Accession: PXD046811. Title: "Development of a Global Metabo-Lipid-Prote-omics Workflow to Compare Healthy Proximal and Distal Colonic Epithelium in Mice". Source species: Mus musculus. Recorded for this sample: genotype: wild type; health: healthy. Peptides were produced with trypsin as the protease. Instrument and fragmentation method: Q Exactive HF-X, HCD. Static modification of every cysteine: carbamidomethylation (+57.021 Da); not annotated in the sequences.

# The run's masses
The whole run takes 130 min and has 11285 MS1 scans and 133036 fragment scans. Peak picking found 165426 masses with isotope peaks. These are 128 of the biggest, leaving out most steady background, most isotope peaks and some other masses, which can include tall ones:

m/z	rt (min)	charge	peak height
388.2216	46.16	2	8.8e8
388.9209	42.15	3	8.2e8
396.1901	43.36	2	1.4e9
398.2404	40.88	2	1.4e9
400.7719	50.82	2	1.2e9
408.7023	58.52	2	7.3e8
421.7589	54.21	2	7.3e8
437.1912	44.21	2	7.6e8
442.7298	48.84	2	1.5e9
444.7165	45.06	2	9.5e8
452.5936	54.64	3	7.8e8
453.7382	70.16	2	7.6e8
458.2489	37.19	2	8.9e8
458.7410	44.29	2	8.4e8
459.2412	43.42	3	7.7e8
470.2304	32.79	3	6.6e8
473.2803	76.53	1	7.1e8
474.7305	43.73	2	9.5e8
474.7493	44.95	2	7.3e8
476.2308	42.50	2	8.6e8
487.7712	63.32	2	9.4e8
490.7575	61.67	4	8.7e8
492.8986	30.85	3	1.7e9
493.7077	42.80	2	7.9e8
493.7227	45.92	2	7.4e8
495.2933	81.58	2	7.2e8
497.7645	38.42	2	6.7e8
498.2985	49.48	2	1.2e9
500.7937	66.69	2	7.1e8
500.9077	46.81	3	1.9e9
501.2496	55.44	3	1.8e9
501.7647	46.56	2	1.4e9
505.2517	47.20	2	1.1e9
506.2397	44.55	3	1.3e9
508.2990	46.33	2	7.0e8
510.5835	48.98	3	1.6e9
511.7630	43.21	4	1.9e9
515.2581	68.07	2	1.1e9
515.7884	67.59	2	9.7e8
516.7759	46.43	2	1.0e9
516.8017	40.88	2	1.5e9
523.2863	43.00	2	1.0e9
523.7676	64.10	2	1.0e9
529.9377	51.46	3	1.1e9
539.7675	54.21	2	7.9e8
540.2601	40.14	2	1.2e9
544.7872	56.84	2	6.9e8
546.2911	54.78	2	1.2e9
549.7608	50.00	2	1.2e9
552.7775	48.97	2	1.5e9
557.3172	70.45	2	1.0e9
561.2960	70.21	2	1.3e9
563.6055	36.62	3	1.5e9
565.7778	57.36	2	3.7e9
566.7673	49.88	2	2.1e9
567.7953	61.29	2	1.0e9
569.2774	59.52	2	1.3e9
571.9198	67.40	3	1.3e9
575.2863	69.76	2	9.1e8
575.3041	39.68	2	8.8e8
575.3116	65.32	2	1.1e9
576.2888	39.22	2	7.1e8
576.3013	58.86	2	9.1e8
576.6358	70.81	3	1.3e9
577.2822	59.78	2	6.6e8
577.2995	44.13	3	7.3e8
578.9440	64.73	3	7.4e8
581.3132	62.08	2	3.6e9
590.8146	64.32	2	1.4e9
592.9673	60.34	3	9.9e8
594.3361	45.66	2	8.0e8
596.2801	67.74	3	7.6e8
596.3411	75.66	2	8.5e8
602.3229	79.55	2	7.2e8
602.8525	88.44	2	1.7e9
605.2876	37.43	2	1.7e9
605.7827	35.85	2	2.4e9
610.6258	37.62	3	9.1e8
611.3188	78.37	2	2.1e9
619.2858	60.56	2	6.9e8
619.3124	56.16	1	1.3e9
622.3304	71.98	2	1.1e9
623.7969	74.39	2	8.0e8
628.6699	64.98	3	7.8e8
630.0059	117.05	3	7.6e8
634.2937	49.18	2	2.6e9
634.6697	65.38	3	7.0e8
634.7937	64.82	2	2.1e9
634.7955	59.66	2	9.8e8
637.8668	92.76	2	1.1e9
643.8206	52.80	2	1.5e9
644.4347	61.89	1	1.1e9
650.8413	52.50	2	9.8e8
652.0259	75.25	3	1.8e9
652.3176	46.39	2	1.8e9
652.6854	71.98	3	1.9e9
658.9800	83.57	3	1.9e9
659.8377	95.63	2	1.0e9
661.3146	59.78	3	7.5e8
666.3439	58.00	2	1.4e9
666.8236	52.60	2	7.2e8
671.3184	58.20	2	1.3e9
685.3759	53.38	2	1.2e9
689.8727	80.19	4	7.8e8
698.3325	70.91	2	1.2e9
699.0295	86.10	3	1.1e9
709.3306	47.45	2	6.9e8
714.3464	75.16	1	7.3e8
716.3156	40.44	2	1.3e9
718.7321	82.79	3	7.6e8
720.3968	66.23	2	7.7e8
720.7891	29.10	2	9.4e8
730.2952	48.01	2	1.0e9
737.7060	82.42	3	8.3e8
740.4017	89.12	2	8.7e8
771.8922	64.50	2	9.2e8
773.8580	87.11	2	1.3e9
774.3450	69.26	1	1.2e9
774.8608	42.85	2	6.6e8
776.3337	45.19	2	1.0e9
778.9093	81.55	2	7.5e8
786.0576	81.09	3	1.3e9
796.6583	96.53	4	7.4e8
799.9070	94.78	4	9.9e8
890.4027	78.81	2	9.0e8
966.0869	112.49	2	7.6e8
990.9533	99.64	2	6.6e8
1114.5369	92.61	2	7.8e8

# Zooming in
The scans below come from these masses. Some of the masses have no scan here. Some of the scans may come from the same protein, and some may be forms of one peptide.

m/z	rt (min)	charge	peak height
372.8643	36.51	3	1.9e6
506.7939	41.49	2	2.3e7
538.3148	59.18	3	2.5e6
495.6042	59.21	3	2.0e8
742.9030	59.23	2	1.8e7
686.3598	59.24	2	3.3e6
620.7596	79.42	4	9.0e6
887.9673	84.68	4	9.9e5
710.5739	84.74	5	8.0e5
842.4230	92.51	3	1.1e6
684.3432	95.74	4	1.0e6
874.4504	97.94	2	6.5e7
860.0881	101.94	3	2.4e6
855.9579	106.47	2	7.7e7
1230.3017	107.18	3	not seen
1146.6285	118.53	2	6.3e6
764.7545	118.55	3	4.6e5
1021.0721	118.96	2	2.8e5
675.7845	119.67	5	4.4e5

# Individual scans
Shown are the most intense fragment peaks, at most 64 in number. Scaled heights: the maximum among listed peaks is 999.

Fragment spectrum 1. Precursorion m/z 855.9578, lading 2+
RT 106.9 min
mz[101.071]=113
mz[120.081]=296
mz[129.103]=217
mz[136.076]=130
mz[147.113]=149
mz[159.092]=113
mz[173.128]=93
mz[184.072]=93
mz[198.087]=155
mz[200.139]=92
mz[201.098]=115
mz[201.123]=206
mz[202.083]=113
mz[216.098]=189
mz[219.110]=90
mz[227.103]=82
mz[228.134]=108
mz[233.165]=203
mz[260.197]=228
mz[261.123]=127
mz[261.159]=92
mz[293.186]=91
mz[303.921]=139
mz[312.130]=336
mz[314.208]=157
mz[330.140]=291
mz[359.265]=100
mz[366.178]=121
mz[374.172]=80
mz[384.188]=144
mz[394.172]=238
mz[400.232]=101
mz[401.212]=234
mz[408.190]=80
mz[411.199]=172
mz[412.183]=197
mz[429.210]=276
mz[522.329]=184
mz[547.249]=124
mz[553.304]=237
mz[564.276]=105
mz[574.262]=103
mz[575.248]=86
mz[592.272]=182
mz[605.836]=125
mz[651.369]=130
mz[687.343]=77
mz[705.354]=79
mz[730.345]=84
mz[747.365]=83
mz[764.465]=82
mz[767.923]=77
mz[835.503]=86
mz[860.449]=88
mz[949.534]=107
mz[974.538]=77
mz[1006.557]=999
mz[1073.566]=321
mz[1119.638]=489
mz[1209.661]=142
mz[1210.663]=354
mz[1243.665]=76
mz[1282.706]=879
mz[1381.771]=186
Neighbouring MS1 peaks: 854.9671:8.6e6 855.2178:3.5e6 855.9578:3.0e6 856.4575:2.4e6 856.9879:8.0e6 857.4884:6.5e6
Fragment annotation: 147.11 is y1, 260.20 is y2, 359.27 is y3, 522.33 is y4, 651.37 is y5, 764.47 is y6, 949.53 is y8, 1006.56 is y9, 1119.64 is y10, 1282.71 is y11, 1381.77 is y12, 202.08 is b3, 330.14 is b4, 429.21 is b5, 592.27 is b6, 705.35 is b7, 129.10 is y1-H2O, 184.07 is b3-H2O, 312.13 is b4-H2O, 411.20 is b5-H2O, 412.18 is b5-NH3, 574.26 is b6-H2O, 575.25 is b6-NH3, 687.34 is b7-H2O, 401.21 is a5, 564.28 is a6, 198.09 is internal SQ-H2O, 200.14 is internal QV-CO, 216.10 is internal SQ, 228.13 is internal QV, 101.07 is immonium Q, 136.08 is immonium Y
Putative peptide: GGSQVYIGNALEYVLK, very high
From: Collagen alpha-3(VI) chain (Col6a3, E9PWQ3)

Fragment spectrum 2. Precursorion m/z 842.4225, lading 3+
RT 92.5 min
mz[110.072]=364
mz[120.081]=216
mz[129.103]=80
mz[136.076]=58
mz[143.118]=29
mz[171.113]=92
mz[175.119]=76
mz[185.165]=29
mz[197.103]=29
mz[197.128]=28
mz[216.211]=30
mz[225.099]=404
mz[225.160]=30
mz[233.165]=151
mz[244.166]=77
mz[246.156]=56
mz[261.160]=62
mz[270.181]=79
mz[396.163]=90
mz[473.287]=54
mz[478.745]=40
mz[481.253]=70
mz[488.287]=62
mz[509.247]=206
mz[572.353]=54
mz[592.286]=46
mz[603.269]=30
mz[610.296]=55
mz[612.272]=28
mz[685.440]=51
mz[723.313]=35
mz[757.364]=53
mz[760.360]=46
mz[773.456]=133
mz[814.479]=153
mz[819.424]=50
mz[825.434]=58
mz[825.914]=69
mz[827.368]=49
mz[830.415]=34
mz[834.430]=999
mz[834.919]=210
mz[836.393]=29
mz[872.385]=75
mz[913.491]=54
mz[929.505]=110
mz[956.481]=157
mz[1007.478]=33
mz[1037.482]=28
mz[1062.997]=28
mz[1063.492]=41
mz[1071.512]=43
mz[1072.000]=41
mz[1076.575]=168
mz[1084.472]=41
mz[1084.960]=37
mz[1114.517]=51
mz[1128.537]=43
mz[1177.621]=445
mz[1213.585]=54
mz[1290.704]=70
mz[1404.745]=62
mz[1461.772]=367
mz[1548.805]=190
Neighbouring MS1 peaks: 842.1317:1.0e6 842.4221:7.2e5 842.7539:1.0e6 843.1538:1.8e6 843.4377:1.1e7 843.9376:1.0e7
Fragment annotation: 913.49 is y8, 825.91 is y14++, 1007.48 is y17++, 1072.00 is y18++, 1128.54 is y19++, 1213.59 is y21++, 171.11 is b2, 270.18 is b3, 129.10 is y1-H2O, 1063.00 is y18-H2O++, 1063.49 is y18-NH3++, 143.12 is a2, 110.07 is immonium H, 120.08 is immonium F
Putative peptide: VAVIQ[Deamidated]FSEDSKMEFPLNAHFSK, low or VAVIQFSEDSKMEFPLNAHFSK at M+1, very low
The 1 Da shift has two readings: isotope or deamidation.
From: Collagen alpha-3(VI) chain (Col6a3, E9PWQ3), if the peptide is right

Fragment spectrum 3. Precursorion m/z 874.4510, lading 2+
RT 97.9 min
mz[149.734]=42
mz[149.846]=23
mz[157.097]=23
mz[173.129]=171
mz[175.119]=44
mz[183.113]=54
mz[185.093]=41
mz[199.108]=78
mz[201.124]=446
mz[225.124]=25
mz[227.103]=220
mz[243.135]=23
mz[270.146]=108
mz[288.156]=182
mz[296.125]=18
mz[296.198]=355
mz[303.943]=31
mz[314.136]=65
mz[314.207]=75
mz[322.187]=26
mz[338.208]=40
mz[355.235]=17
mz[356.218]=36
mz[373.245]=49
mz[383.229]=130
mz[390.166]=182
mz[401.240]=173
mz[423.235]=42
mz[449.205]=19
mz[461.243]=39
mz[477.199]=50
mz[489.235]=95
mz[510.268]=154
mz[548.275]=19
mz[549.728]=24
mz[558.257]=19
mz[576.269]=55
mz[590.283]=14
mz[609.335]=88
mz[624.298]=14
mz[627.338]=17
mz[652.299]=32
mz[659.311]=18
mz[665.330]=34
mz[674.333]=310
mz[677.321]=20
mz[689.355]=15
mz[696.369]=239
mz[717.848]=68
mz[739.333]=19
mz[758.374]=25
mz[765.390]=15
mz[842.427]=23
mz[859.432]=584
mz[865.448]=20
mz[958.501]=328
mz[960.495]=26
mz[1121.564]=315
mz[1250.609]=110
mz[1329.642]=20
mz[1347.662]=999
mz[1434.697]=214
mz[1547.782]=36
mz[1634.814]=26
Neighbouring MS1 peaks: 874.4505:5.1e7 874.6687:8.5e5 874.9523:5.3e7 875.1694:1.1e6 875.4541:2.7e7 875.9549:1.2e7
Fragment annotation: 175.12 is y1, 322.19 is y2, 423.24 is y3, 510.27 is y4, 609.34 is y5, 696.37 is y6, 859.43 is y7, 958.50 is y8, 1121.56 is y9, 1250.61 is y10, 1347.66 is y11, 674.33 is y11++, 1434.70 is y12, 717.85 is y12++, 1547.78 is y13, 1634.81 is y14, 201.12 is b2, 314.21 is b3, 401.24 is b4, 627.34 is b6, 1329.64 is y11-H2O, 665.33 is y11-H2O++, 765.39 is y13-H2O++, 183.11 is b2-H2O, 296.20 is b3-H2O, 383.23 is b4-H2O, 173.13 is a2, 373.25 is a4, 865.45 is parent-H2O++, 157.10 is internal SP-CO, 185.09 is internal SP, 199.11 is internal PE-CO, 227.10 is internal PE, 270.15 is internal SLS-H2O, 288.16 is internal SLS, 296.13 is internal SPE-H2O, 314.14 is internal SPE, 390.17 is internal PEY, 477.20 is internal SPEY, 489.24 is internal PEYV, 652.30 is internal PEYVY, 739.33 is internal PEYVYS
Putative peptide: ISLSPEYVYSVSTFR, very high
From: Collagen alpha-3(VI) chain (Col6a3, E9PWQ3)

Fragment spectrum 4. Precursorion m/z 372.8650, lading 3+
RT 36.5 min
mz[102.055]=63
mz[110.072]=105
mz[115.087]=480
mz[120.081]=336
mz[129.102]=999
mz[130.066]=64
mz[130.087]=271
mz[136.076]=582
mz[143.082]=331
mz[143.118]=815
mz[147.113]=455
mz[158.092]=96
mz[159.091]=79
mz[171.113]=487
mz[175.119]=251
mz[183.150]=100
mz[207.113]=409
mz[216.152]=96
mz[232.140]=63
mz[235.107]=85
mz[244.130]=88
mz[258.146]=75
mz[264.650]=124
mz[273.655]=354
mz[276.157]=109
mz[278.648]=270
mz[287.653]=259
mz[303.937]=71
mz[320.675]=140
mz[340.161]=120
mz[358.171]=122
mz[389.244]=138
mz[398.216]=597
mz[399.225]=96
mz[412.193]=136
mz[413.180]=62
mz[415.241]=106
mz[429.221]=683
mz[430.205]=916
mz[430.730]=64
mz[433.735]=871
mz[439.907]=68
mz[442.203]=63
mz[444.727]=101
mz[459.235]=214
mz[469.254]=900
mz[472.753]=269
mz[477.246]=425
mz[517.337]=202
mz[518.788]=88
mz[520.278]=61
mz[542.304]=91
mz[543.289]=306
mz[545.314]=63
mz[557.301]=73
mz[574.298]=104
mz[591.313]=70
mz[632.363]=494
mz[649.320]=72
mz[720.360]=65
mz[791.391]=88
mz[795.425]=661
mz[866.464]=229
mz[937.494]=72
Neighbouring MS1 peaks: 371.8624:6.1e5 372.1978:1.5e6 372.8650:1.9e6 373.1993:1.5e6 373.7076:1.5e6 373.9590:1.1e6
Fragment annotation: 175.12 is y1, 232.14 is y2, 430.21 is y4, 543.29 is y5, 320.68 is y6++, 477.25 is b5, 574.30 is b6, 287.65 is b6++, 158.09 is y1-NH3, 412.19 is y4-H2O, 413.18 is y4-NH3, 459.24 is b5-H2O, 278.65 is b6-H2O++, 120.08 is immonium F
Putative peptide: FKGGSPLN[Ammonia-loss]TGR, moderate
From: Collagen alpha-3(VI) chain (Col6a3, E9PWQ3), if the peptide is right

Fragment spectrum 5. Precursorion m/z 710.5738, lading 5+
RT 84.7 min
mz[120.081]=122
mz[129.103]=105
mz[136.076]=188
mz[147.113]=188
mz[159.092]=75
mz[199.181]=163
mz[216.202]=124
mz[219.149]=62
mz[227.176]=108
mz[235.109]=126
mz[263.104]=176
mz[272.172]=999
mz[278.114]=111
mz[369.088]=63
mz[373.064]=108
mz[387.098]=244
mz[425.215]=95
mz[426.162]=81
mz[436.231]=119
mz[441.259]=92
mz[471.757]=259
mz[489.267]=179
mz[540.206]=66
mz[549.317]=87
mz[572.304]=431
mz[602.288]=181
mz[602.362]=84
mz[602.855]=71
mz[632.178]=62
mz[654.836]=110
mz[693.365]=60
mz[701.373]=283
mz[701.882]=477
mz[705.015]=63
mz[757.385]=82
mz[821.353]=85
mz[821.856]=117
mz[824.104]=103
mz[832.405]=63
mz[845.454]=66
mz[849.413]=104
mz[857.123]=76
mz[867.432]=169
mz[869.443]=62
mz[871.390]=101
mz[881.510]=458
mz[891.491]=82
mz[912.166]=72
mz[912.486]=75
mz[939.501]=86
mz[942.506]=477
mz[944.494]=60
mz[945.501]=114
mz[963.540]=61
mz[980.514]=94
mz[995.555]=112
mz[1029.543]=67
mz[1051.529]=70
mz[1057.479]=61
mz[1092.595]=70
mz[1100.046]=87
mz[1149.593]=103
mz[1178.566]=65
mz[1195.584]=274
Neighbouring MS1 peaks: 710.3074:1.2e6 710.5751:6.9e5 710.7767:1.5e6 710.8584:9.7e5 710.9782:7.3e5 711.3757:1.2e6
Fragment annotation: 272.17 is y2, 602.29 is y5, 944.49 is y8, 757.39 is y20+++, 824.10 is y22+++, 857.12 is y23+++, 436.23 is b4, 549.32 is b5, 867.43 is b9, 980.51 is b10, 945.50 is b27+++, 849.41 is b9-H2O, 425.22 is b9-H2O++, 1149.59 is b12-NH3
Putative peptide: HAQVISSSGIVSLGIGDRNIDRTDLQTITNDPR, high
From: Collagen alpha-3(VI) chain (Col6a3, E9PWQ3)
Probable second peptide in the scan: DFYNPLVPEAQK/2 at m/z 710.86, with 147.11 is y1, 263.10 is b2, 540.21 is b4, 572.30 is y5, 881.51 is y8, 995.56 is y9

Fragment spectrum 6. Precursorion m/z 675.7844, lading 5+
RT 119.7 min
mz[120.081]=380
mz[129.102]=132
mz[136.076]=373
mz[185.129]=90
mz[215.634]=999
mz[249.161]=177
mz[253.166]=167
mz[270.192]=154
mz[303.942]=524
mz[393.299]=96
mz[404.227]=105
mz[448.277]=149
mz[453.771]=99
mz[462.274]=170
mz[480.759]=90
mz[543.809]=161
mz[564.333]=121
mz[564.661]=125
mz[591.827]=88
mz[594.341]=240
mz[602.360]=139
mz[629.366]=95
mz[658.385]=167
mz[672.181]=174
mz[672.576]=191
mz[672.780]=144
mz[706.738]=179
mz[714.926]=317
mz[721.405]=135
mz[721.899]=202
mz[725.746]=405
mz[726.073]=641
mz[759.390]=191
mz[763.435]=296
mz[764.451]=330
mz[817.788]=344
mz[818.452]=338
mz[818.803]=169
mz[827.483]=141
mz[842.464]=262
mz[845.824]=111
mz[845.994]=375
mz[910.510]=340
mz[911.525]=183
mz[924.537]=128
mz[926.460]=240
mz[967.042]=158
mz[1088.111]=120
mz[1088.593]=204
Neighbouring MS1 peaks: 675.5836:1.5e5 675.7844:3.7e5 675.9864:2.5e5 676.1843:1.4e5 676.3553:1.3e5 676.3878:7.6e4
Fragment annotation: 594.34 is y10++, 658.39 is y11++, 714.93 is y12++, 764.45 is y13++, 845.99 is y14++, 564.33 is y14+++, 910.51 is y15++, 967.04 is y16++, 706.74 is y18+++, 1088.11 is y19++, 725.75 is y19+++, 763.44 is y20+++, 817.79 is y21+++, 270.19 is b2, 462.27 is b9++, 543.81 is b10++, 721.41 is b14++, 842.46 is b16++, 253.17 is b2-NH3, 404.23 is b8-NH3++, 591.83 is b11-NH3++, 672.18 is parent-NH3^5, 185.13 is internal AL, 120.08 is immonium F, 136.08 is immonium Y
Putative peptide: LRPKGGSQVYIGNALEYVLKNIFQRPLGSR at M+1, high
From: Collagen alpha-3(VI) chain (Col6a3, E9PWQ3)

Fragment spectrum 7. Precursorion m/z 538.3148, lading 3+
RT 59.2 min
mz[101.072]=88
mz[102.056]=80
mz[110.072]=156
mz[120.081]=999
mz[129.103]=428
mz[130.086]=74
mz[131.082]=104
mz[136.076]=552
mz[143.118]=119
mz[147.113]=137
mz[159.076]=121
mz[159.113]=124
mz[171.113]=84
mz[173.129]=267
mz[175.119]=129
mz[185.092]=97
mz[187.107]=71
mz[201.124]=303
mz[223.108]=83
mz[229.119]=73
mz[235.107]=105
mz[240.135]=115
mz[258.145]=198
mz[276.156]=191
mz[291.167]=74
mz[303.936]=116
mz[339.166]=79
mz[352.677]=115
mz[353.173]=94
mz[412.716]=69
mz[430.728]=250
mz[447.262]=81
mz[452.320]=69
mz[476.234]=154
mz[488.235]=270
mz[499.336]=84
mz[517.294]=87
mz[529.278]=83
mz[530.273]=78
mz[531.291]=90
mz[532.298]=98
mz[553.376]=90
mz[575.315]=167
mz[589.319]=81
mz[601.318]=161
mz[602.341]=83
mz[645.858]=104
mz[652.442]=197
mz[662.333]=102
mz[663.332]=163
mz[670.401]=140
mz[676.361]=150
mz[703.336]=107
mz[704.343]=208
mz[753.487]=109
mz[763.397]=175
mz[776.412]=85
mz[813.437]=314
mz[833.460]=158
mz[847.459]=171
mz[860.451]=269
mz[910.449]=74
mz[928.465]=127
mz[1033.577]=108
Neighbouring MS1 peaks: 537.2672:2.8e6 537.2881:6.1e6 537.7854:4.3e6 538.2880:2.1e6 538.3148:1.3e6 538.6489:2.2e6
Fragment annotation: 147.11 is y1, 291.17 is y3, 447.26 is y5, 575.32 is y7, 676.36 is y8, 763.40 is y9, 860.45 is y10, 430.73 is y10++, 201.12 is b2, 652.44 is b6, 753.49 is b7, 129.10 is y1-H2O, 130.09 is y1-NH3, 187.11 is y4-NH3++, 529.28 is y12-NH3++, 173.13 is a2, 452.32 is internal LKPI
Putative peptide: SLKPILTPSTGAGVGSK, very high
From: Collagen alpha-3(VI) chain (Col6a3, E9PWQ3)

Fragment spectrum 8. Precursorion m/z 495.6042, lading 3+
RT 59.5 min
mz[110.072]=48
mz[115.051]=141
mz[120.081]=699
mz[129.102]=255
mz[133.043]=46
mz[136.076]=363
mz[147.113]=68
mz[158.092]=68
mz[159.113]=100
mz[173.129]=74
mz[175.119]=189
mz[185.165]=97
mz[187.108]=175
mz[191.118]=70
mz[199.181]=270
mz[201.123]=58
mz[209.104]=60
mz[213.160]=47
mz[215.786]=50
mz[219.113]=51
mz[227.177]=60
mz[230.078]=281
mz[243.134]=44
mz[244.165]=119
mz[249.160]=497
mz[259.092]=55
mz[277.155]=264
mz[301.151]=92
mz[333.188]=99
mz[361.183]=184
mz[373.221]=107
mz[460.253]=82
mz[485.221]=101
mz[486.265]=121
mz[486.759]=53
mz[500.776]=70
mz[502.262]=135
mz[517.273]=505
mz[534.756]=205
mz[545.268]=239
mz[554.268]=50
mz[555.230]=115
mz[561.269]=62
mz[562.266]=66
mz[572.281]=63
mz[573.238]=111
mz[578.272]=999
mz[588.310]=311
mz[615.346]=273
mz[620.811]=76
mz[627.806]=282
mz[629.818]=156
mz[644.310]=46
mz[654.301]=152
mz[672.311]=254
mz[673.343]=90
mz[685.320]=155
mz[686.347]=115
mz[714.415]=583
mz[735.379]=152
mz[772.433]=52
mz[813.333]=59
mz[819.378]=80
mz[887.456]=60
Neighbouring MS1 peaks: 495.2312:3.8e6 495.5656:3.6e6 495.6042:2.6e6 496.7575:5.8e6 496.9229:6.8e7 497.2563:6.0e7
Fragment annotation: 175.12 is y1, 333.19 is y3, 545.27 is y5, 772.43 is y7, 887.46 is y8, 500.78 is y9++, 629.82 is y11++, 227.18 is b2, 158.09 is y1-NH3, 620.81 is y11-H2O++, 199.18 is a2
Putative peptide: IIEELDVKPDGTR, high
From: Collagen alpha-3(VI) chain (Col6a3, E9PWQ3)
Probable second peptide in the scan: YIVIEPTR/2 at m/z 495.79, with 277.16 is b2, 373.22 is y3, 502.26 is y4, 615.35 is y5, 714.42 is y6

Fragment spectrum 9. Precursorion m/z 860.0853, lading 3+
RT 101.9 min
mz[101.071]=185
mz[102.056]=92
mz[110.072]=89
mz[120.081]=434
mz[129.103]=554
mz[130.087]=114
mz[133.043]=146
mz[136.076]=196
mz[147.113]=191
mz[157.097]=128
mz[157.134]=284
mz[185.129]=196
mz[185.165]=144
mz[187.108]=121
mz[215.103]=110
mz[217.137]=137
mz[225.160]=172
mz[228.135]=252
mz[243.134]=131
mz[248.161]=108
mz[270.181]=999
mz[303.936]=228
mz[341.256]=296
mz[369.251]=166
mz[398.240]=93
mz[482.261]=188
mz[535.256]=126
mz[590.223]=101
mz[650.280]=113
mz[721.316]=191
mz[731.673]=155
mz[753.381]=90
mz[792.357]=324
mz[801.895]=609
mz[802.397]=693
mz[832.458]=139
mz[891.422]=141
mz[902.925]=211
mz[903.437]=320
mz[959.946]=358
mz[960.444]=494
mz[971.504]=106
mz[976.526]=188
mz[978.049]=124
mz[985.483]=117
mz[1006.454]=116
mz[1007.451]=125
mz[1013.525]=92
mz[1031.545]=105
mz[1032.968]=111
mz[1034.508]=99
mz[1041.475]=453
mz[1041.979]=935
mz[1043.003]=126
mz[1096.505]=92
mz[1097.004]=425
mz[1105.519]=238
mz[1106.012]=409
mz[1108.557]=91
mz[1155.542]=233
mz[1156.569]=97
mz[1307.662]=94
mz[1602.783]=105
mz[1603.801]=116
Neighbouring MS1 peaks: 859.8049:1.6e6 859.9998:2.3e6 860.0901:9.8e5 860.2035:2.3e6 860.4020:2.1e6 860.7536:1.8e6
Fragment annotation: 147.11 is y1, 248.16 is y2, 482.26 is y4, 1602.78 is y13, 801.90 is y13++, 902.93 is y15++, 959.95 is y16++, 1041.48 is y17++, 157.10 is b2, 270.18 is b3, 369.25 is b4, 130.09 is y1-NH3, 1032.97 is y17-NH3++, 1096.51 is y18-H2O++, 1097.00 is y18-NH3++, 1156.57 is b11-H2O, 129.10 is a2, 341.26 is a4, 228.14 is internal VQ, 398.24 is internal GLVQ, 101.07 is immonium Q, 102.06 is immonium E, 120.08 is immonium F, 136.08 is immonium Y, 802.40 is y13++ iso1, 960.44 is y16++ iso1, 1041.98 is y17++ iso1
Putative peptide: VGLVQYNSDPTDEFFLRDFSTK, very high
From: Collagen alpha-3(VI) chain (Col6a3, E9PWQ3)
Probable second peptide in the scan: MIKPFFHSLCDKYSNVVFLEVDVDDCQDVAADCEVK/5 at m/z 859.40, with 535.26 is y4, 650.28 is y5, 721.32 is y6, 792.36 is y7, 891.42 is y8, 1006.45 is y9

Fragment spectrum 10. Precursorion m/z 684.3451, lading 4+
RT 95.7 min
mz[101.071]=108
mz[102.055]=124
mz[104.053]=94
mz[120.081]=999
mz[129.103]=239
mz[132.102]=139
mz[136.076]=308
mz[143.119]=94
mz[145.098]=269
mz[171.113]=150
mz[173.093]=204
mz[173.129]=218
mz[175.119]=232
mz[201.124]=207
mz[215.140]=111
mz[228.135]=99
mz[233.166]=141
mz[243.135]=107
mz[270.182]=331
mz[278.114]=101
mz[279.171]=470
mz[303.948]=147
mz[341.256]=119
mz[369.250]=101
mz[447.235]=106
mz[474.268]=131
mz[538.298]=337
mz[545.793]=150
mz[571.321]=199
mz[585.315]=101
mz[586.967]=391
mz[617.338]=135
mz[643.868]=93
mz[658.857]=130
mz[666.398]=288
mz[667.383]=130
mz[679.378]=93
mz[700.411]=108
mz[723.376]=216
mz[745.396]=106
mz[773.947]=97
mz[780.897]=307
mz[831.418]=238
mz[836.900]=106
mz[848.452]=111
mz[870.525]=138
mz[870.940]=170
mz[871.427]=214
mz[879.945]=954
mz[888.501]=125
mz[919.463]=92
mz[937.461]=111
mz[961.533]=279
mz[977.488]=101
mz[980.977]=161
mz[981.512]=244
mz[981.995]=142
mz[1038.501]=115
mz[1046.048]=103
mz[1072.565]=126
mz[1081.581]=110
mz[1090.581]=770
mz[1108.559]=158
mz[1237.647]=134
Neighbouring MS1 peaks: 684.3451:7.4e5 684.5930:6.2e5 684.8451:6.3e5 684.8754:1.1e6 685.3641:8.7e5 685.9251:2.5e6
Compared with scan 9, the neutral mass is about 156.12 Da heavier. Shared peaks include that scan's b3 and b4. Shifted by that mass, divided by the ion's charge: that scan's y13++ to 879.95 (y14++ here), y15++ to 980.98 (y16++ here).
Fragment annotation: 175.12 is y1, 658.86 is y10++, 723.38 is y11++, 780.90 is y12++, 831.42 is y13++, 879.95 is y14++, 586.97 is y14+++, 937.46 is y15++, 980.98 is y16++, 270.18 is b3, 369.25 is b4, 474.27 is y4-NH3, 870.94 is y14-H2O++, 871.43 is y14-NH3++, 129.10 is a2, 341.26 is a4, 228.14 is internal VQ, 278.11 is internal YN, 101.07 is immonium Q, 102.06 is immonium E, 120.08 is immonium F, 136.08 is immonium Y
Putative peptide: VGLVQYNSDPTDEFFLRDFSTKR, very high
From: Collagen alpha-3(VI) chain (Col6a3, E9PWQ3)
Probable second peptide in the scan: IGTVKYEGIEFI/2 at m/z 684.88, with 132.10 is y1, 171.11 is b2, 279.17 is y2, 848.45 is b8, 961.53 is b9, 1090.58 is b10, 1237.65 is b11

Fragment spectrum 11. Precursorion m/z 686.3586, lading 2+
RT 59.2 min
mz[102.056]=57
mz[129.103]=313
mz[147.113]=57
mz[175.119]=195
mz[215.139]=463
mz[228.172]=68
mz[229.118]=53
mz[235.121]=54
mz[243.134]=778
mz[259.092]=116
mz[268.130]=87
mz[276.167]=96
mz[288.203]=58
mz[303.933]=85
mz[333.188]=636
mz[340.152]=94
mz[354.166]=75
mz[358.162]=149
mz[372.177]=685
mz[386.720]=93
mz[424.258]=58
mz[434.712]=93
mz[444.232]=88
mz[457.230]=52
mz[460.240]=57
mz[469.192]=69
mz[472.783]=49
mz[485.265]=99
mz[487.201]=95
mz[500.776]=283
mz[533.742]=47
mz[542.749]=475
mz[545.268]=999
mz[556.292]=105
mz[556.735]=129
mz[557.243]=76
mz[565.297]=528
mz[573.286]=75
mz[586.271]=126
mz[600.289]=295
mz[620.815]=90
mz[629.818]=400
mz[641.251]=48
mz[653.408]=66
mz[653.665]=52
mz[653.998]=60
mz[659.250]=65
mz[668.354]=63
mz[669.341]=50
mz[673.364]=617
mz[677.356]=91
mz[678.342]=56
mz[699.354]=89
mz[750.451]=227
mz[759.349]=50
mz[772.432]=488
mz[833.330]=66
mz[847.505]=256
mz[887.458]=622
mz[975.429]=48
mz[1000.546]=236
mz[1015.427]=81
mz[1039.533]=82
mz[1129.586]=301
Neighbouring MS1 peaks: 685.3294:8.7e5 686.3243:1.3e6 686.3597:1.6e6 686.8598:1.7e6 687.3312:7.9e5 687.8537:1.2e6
Compared with scan 8, this peptide measures about 113.09 Da lighter. The two peak together, so the shorter may have broken off the longer in the ion source. The peaks in common include scan 8's y1, y3, y5, y7, y8, y9++ and y11++.
Fragment annotation: 175.12 is y1, 276.17 is y2, 333.19 is y3, 545.27 is y5, 673.36 is y6, 772.43 is y7, 386.72 is y7++, 887.46 is y8, 444.23 is y8++, 1000.55 is y9, 500.78 is y9++, 1129.59 is y10, 565.30 is y10++, 629.82 is y11++, 243.13 is b2, 372.18 is b3, 485.27 is b4, 600.29 is b5, 699.35 is b6, 1039.53 is b9, 556.29 is y10-H2O++, 620.82 is y11-H2O++, 354.17 is b3-H2O, 215.14 is a2, 677.36 is parent-H2O++, 228.17 is internal VK, 229.12 is internal LD, 259.09 is internal EE, 340.15 is internal ELD-H2O, 358.16 is internal ELD, 457.23 is internal ELDV, 487.20 is internal EELD, 102.06 is immonium E
Putative peptide: IEELDVKPDGTR, very high
From: Collagen alpha-3(VI) chain (Col6a3, E9PWQ3)

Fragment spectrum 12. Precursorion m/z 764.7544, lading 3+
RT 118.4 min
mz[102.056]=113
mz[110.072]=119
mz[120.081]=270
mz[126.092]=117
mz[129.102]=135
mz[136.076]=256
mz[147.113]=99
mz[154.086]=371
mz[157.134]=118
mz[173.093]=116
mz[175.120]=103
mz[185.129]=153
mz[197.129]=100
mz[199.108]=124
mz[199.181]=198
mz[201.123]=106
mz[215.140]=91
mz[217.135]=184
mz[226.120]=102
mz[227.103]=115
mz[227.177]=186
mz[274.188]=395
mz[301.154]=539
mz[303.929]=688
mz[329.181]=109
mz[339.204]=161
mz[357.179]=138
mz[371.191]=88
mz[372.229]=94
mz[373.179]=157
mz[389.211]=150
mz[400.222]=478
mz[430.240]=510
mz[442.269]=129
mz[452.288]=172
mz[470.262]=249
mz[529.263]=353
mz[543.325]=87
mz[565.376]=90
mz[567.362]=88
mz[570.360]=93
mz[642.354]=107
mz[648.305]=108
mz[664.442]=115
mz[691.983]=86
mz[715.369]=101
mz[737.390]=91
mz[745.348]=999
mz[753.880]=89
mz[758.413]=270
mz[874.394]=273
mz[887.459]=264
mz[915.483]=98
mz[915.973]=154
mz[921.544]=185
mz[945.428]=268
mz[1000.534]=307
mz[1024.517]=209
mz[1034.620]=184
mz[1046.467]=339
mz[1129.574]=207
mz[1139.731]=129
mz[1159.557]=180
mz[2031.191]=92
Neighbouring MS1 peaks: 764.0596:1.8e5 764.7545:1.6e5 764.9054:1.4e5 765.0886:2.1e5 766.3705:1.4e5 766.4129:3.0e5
Fragment annotation: 175.12 is y1, 274.19 is y2, 389.21 is y3, 648.31 is y6, 745.35 is y7, 373.18 is y7++, 874.39 is y8, 945.43 is y9, 1046.47 is y10, 1159.56 is y11, 185.13 is b2, 371.19 is b4, 470.26 is b5, 921.54 is b9, 1034.62 is b10, 157.13 is a2, 442.27 is a5, 339.20 is internal PQL, 357.18 is internal AEGV, 452.29 is internal PQLL, 565.38 is internal PQLLI, 664.44 is internal PQLLIV, 102.06 is immonium E
Putative peptide: IAEGVPQLLIVLTAEPSGDDVR, very high
From: Collagen alpha-3(VI) chain (Col6a3, E9PWQ3)

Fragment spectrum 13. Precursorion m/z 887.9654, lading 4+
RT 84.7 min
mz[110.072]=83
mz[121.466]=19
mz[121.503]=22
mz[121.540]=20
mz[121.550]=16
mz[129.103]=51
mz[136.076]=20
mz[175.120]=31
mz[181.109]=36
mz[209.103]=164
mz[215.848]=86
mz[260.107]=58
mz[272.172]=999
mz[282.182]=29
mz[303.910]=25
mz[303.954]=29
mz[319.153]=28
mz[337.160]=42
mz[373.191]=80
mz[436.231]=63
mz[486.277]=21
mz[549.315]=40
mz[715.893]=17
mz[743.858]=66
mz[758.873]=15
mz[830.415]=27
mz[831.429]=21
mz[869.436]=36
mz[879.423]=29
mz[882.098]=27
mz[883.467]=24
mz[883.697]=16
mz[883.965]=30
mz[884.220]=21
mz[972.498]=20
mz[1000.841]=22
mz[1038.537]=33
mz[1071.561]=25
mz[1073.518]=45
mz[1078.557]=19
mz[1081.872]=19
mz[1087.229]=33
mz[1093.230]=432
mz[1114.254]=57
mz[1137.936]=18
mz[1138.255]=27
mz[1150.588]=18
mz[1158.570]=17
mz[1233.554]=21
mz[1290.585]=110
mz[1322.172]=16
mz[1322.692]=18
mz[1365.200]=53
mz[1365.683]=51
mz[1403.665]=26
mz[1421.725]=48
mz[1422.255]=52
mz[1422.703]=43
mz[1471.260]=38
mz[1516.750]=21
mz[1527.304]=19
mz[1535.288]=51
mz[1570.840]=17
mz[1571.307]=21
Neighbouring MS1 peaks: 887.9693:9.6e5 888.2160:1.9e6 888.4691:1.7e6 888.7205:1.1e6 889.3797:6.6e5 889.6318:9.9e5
Same neutral mass as scan 5, at another charge and at about the same time. The peaks in common include scan 5's b4, b5 and y2.
Fragment annotation: 175.12 is y1, 272.17 is y2, 1000.84 is y28+++, 1038.54 is y29+++, 1071.56 is y30+++, 1114.25 is y31+++, 1137.94 is y32+++, 209.10 is b2, 337.16 is b3, 436.23 is b4, 549.32 is b5, 831.43 is b24+++, 1093.23 is b31+++, 319.15 is b3-H2O, 181.11 is a2, 883.47 is parent-H2O++++, 883.70 is parent-NH3++++, 110.07 is immonium H
Putative peptide: HAQVISSSGIVSLGIGDRNIDRTDLQTITNDPR, high
From: Collagen alpha-3(VI) chain (Col6a3, E9PWQ3)

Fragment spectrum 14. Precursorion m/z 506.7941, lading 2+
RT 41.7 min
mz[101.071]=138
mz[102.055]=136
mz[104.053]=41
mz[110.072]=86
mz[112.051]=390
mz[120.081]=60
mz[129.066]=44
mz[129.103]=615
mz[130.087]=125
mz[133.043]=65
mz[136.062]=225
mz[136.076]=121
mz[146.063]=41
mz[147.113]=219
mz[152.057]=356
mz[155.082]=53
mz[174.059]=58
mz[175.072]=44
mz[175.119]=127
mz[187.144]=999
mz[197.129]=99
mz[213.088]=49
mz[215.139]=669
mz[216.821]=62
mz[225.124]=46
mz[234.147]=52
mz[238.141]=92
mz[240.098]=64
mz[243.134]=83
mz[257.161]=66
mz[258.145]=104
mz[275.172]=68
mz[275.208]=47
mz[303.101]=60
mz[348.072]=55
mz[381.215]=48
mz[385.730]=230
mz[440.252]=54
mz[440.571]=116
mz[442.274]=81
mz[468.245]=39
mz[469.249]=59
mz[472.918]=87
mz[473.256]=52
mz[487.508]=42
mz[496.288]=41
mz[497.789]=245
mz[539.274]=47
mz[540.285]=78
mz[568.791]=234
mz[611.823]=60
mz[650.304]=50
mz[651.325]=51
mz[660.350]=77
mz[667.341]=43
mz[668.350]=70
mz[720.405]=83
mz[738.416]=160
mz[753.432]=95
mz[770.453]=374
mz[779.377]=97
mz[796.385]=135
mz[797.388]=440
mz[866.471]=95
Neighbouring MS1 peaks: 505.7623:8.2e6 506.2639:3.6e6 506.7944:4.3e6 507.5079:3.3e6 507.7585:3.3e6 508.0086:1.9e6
Fragment annotation: 147.11 is y1, 275.17 is y2, 770.45 is y6, 385.73 is y6++, 442.27 is y7++, 243.13 is b2, 496.29 is b4, 738.42 is b6, 866.47 is b7, 129.10 is y1-H2O, 130.09 is y1-NH3, 257.16 is y2-H2O, 258.15 is y2-NH3, 753.43 is y6-NH3, 225.12 is b2-H2O, 720.41 is b6-H2O, 102.06 is a1, 215.14 is a2, 497.79 is parent-H2O++, 101.07 is immonium Q
Putative peptide: ELPRLEQK, very high
From: Collagen alpha-3(VI) chain (Col6a3, E9PWQ3)
Probable second peptide in the scan: TIEQASFSK/2 at m/z 505.76, with 234.15 is y2, 381.22 is y3, 468.25 is y4, 667.34 is y6, 796.39 is y7

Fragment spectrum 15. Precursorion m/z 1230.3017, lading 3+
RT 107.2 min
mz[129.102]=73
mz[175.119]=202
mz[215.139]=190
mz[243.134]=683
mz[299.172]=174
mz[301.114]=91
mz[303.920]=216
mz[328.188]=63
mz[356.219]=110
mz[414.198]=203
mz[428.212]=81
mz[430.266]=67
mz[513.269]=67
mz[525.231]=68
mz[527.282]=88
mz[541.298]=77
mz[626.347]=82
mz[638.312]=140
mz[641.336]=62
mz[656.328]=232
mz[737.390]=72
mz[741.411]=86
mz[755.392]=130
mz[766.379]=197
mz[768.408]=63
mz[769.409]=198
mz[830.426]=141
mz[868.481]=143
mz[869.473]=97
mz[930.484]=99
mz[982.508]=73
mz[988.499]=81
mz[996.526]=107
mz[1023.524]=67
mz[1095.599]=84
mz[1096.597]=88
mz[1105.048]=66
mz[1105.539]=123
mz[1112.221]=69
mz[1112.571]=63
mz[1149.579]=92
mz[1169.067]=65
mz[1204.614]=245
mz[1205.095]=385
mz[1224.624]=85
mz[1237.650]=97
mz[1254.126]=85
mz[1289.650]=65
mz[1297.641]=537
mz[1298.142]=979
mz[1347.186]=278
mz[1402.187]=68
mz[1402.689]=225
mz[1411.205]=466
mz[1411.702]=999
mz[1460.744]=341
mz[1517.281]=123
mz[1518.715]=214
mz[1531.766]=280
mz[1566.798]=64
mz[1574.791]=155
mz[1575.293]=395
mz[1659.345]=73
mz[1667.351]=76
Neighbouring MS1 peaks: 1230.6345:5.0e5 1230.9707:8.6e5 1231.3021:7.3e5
Fragment annotation: 175.12 is y1, 768.41 is y6, 1531.77 is y12, 766.38 is y12++, 830.43 is y13++, 930.48 is y15++, 1023.52 is y17++, 1105.05 is y18++, 1169.07 is y19++, 1204.61 is y20++, 1254.13 is y21++, 1297.64 is y22++, 1347.19 is y23++, 1411.21 is y24++, 1460.74 is y25++, 1517.28 is y26++, 1574.79 is y27++, 1667.35 is y29++, 243.13 is b2, 356.22 is b3, 541.30 is b5, 656.33 is b6, 769.41 is b7, 868.48 is b8, 996.53 is b9, 1095.60 is b10, 1402.19 is y24-H2O++, 1402.69 is y24-NH3++, 638.31 is b6-H2O, 215.14 is a2, 741.41 is a7, 1224.62 is parent-NH3+++, 299.17 is internal IGQ, 301.11 is internal GQD, 328.19 is internal DLV, 414.20 is internal IGQD, 428.21 is internal EIGQ, 1096.60 is b10 iso1, 1298.14 is y22++ iso1, 1411.70 is y24++ iso1, 1575.29 is y27++ iso1
Putative peptide: LEIGQDLVQVSVAQYADTVKPEFYLNSYTNKR, very high
From: Collagen alpha-3(VI) chain (Col6a3, E9PWQ3)

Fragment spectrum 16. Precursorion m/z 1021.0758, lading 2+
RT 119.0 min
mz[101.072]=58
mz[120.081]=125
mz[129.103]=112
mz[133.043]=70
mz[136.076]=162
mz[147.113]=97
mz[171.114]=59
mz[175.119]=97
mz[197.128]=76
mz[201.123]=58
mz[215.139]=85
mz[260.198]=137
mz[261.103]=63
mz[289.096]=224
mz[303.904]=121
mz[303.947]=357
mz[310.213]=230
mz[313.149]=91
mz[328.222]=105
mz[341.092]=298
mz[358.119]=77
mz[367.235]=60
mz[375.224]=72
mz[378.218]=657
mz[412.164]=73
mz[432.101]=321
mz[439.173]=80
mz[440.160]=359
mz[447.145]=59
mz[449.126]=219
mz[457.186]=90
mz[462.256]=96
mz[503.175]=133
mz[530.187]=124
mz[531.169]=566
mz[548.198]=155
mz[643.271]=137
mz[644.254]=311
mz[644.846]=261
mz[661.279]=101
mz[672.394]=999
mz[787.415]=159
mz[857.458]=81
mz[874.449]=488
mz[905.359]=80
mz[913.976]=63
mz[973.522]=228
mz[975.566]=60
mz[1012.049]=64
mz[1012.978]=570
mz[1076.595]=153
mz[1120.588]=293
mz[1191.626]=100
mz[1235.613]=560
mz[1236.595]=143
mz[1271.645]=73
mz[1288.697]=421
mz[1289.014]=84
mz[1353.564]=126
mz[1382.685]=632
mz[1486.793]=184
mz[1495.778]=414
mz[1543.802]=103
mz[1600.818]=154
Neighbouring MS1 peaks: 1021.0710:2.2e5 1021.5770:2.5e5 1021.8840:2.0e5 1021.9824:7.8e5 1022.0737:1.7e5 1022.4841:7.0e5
Fragment annotation: 175.12 is y1, 975.57 is y9, 1076.60 is y10, 1191.63 is y11, 1288.70 is y12, 644.85 is y12++, 1486.79 is y14, 1543.80 is y15, 1600.82 is y16, 857.46 is y17++, 215.14 is b2, 328.22 is b3, 1271.65 is y12-NH3, 197.13 is b2-H2O, 310.21 is b3-H2O, 1012.05 is parent-H2O++, 120.08 is immonium F
Putative peptide: LTLLGGPTPN[Deamidated]TGAALEFVLR, very high
From: Collagen alpha-3(VI) chain (Col6a3, E9PWQ3)

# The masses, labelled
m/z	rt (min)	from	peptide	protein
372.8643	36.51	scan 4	FKGGSPLN[Ammonia-loss]TGR (uncertain)	Col6a3, if the peptide is right
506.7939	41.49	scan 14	ELPRLEQK	Col6a3
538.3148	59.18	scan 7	SLKPILTPSTGAGVGSK	Col6a3
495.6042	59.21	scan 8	IIEELDVKPDGTR	Col6a3
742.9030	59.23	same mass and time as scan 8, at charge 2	IIEELDVKPDGTR	Col6a3
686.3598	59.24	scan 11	IEELDVKPDGTR	Col6a3
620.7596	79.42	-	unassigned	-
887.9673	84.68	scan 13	HAQVISSSGIVSLGIGDRNIDRTDLQTITNDPR	Col6a3
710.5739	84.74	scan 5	HAQVISSSGIVSLGIGDRNIDRTDLQTITNDPR	Col6a3
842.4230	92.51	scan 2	VAVIQ[Deamidated]FSEDSKMEFPLNAHFSK (uncertain)	Col6a3, if the peptide is right
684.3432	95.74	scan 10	VGLVQYNSDPTDEFFLRDFSTKR	Col6a3
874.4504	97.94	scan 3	ISLSPEYVYSVSTFR	Col6a3
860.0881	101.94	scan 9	VGLVQYNSDPTDEFFLRDFSTK	Col6a3
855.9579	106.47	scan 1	GGSQVYIGNALEYVLK	Col6a3
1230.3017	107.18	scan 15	LEIGQDLVQVSVAQYADTVKPEFYLNSYTNKR	Col6a3
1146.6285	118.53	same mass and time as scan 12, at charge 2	IAEGVPQLLIVLTAEPSGDDVR	Col6a3
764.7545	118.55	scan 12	IAEGVPQLLIVLTAEPSGDDVR	Col6a3
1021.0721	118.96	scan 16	LTLLGGPTPN[Deamidated]TGAALEFVLR	Col6a3
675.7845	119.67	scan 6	LRPKGGSQVYIGNALEYVLKNIFQRPLGSR at M+1	Col6a3

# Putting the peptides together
- Scans 1, 3, 5, 6, 7, 8, 9, 10, 11, 12, 13, 14, 15 and 16: 13 peptides of Collagen alpha-3(VI) chain (Col6a3, E9PWQ3). These scans cover residues 474-505, 861-873, 1095-1114, 1125-1146, 1212-1228, 1299-1328, 1378-1400, 1556-1588 and 1675-1697 of its 3284 residues. Scans 2 and 4 may belong here too.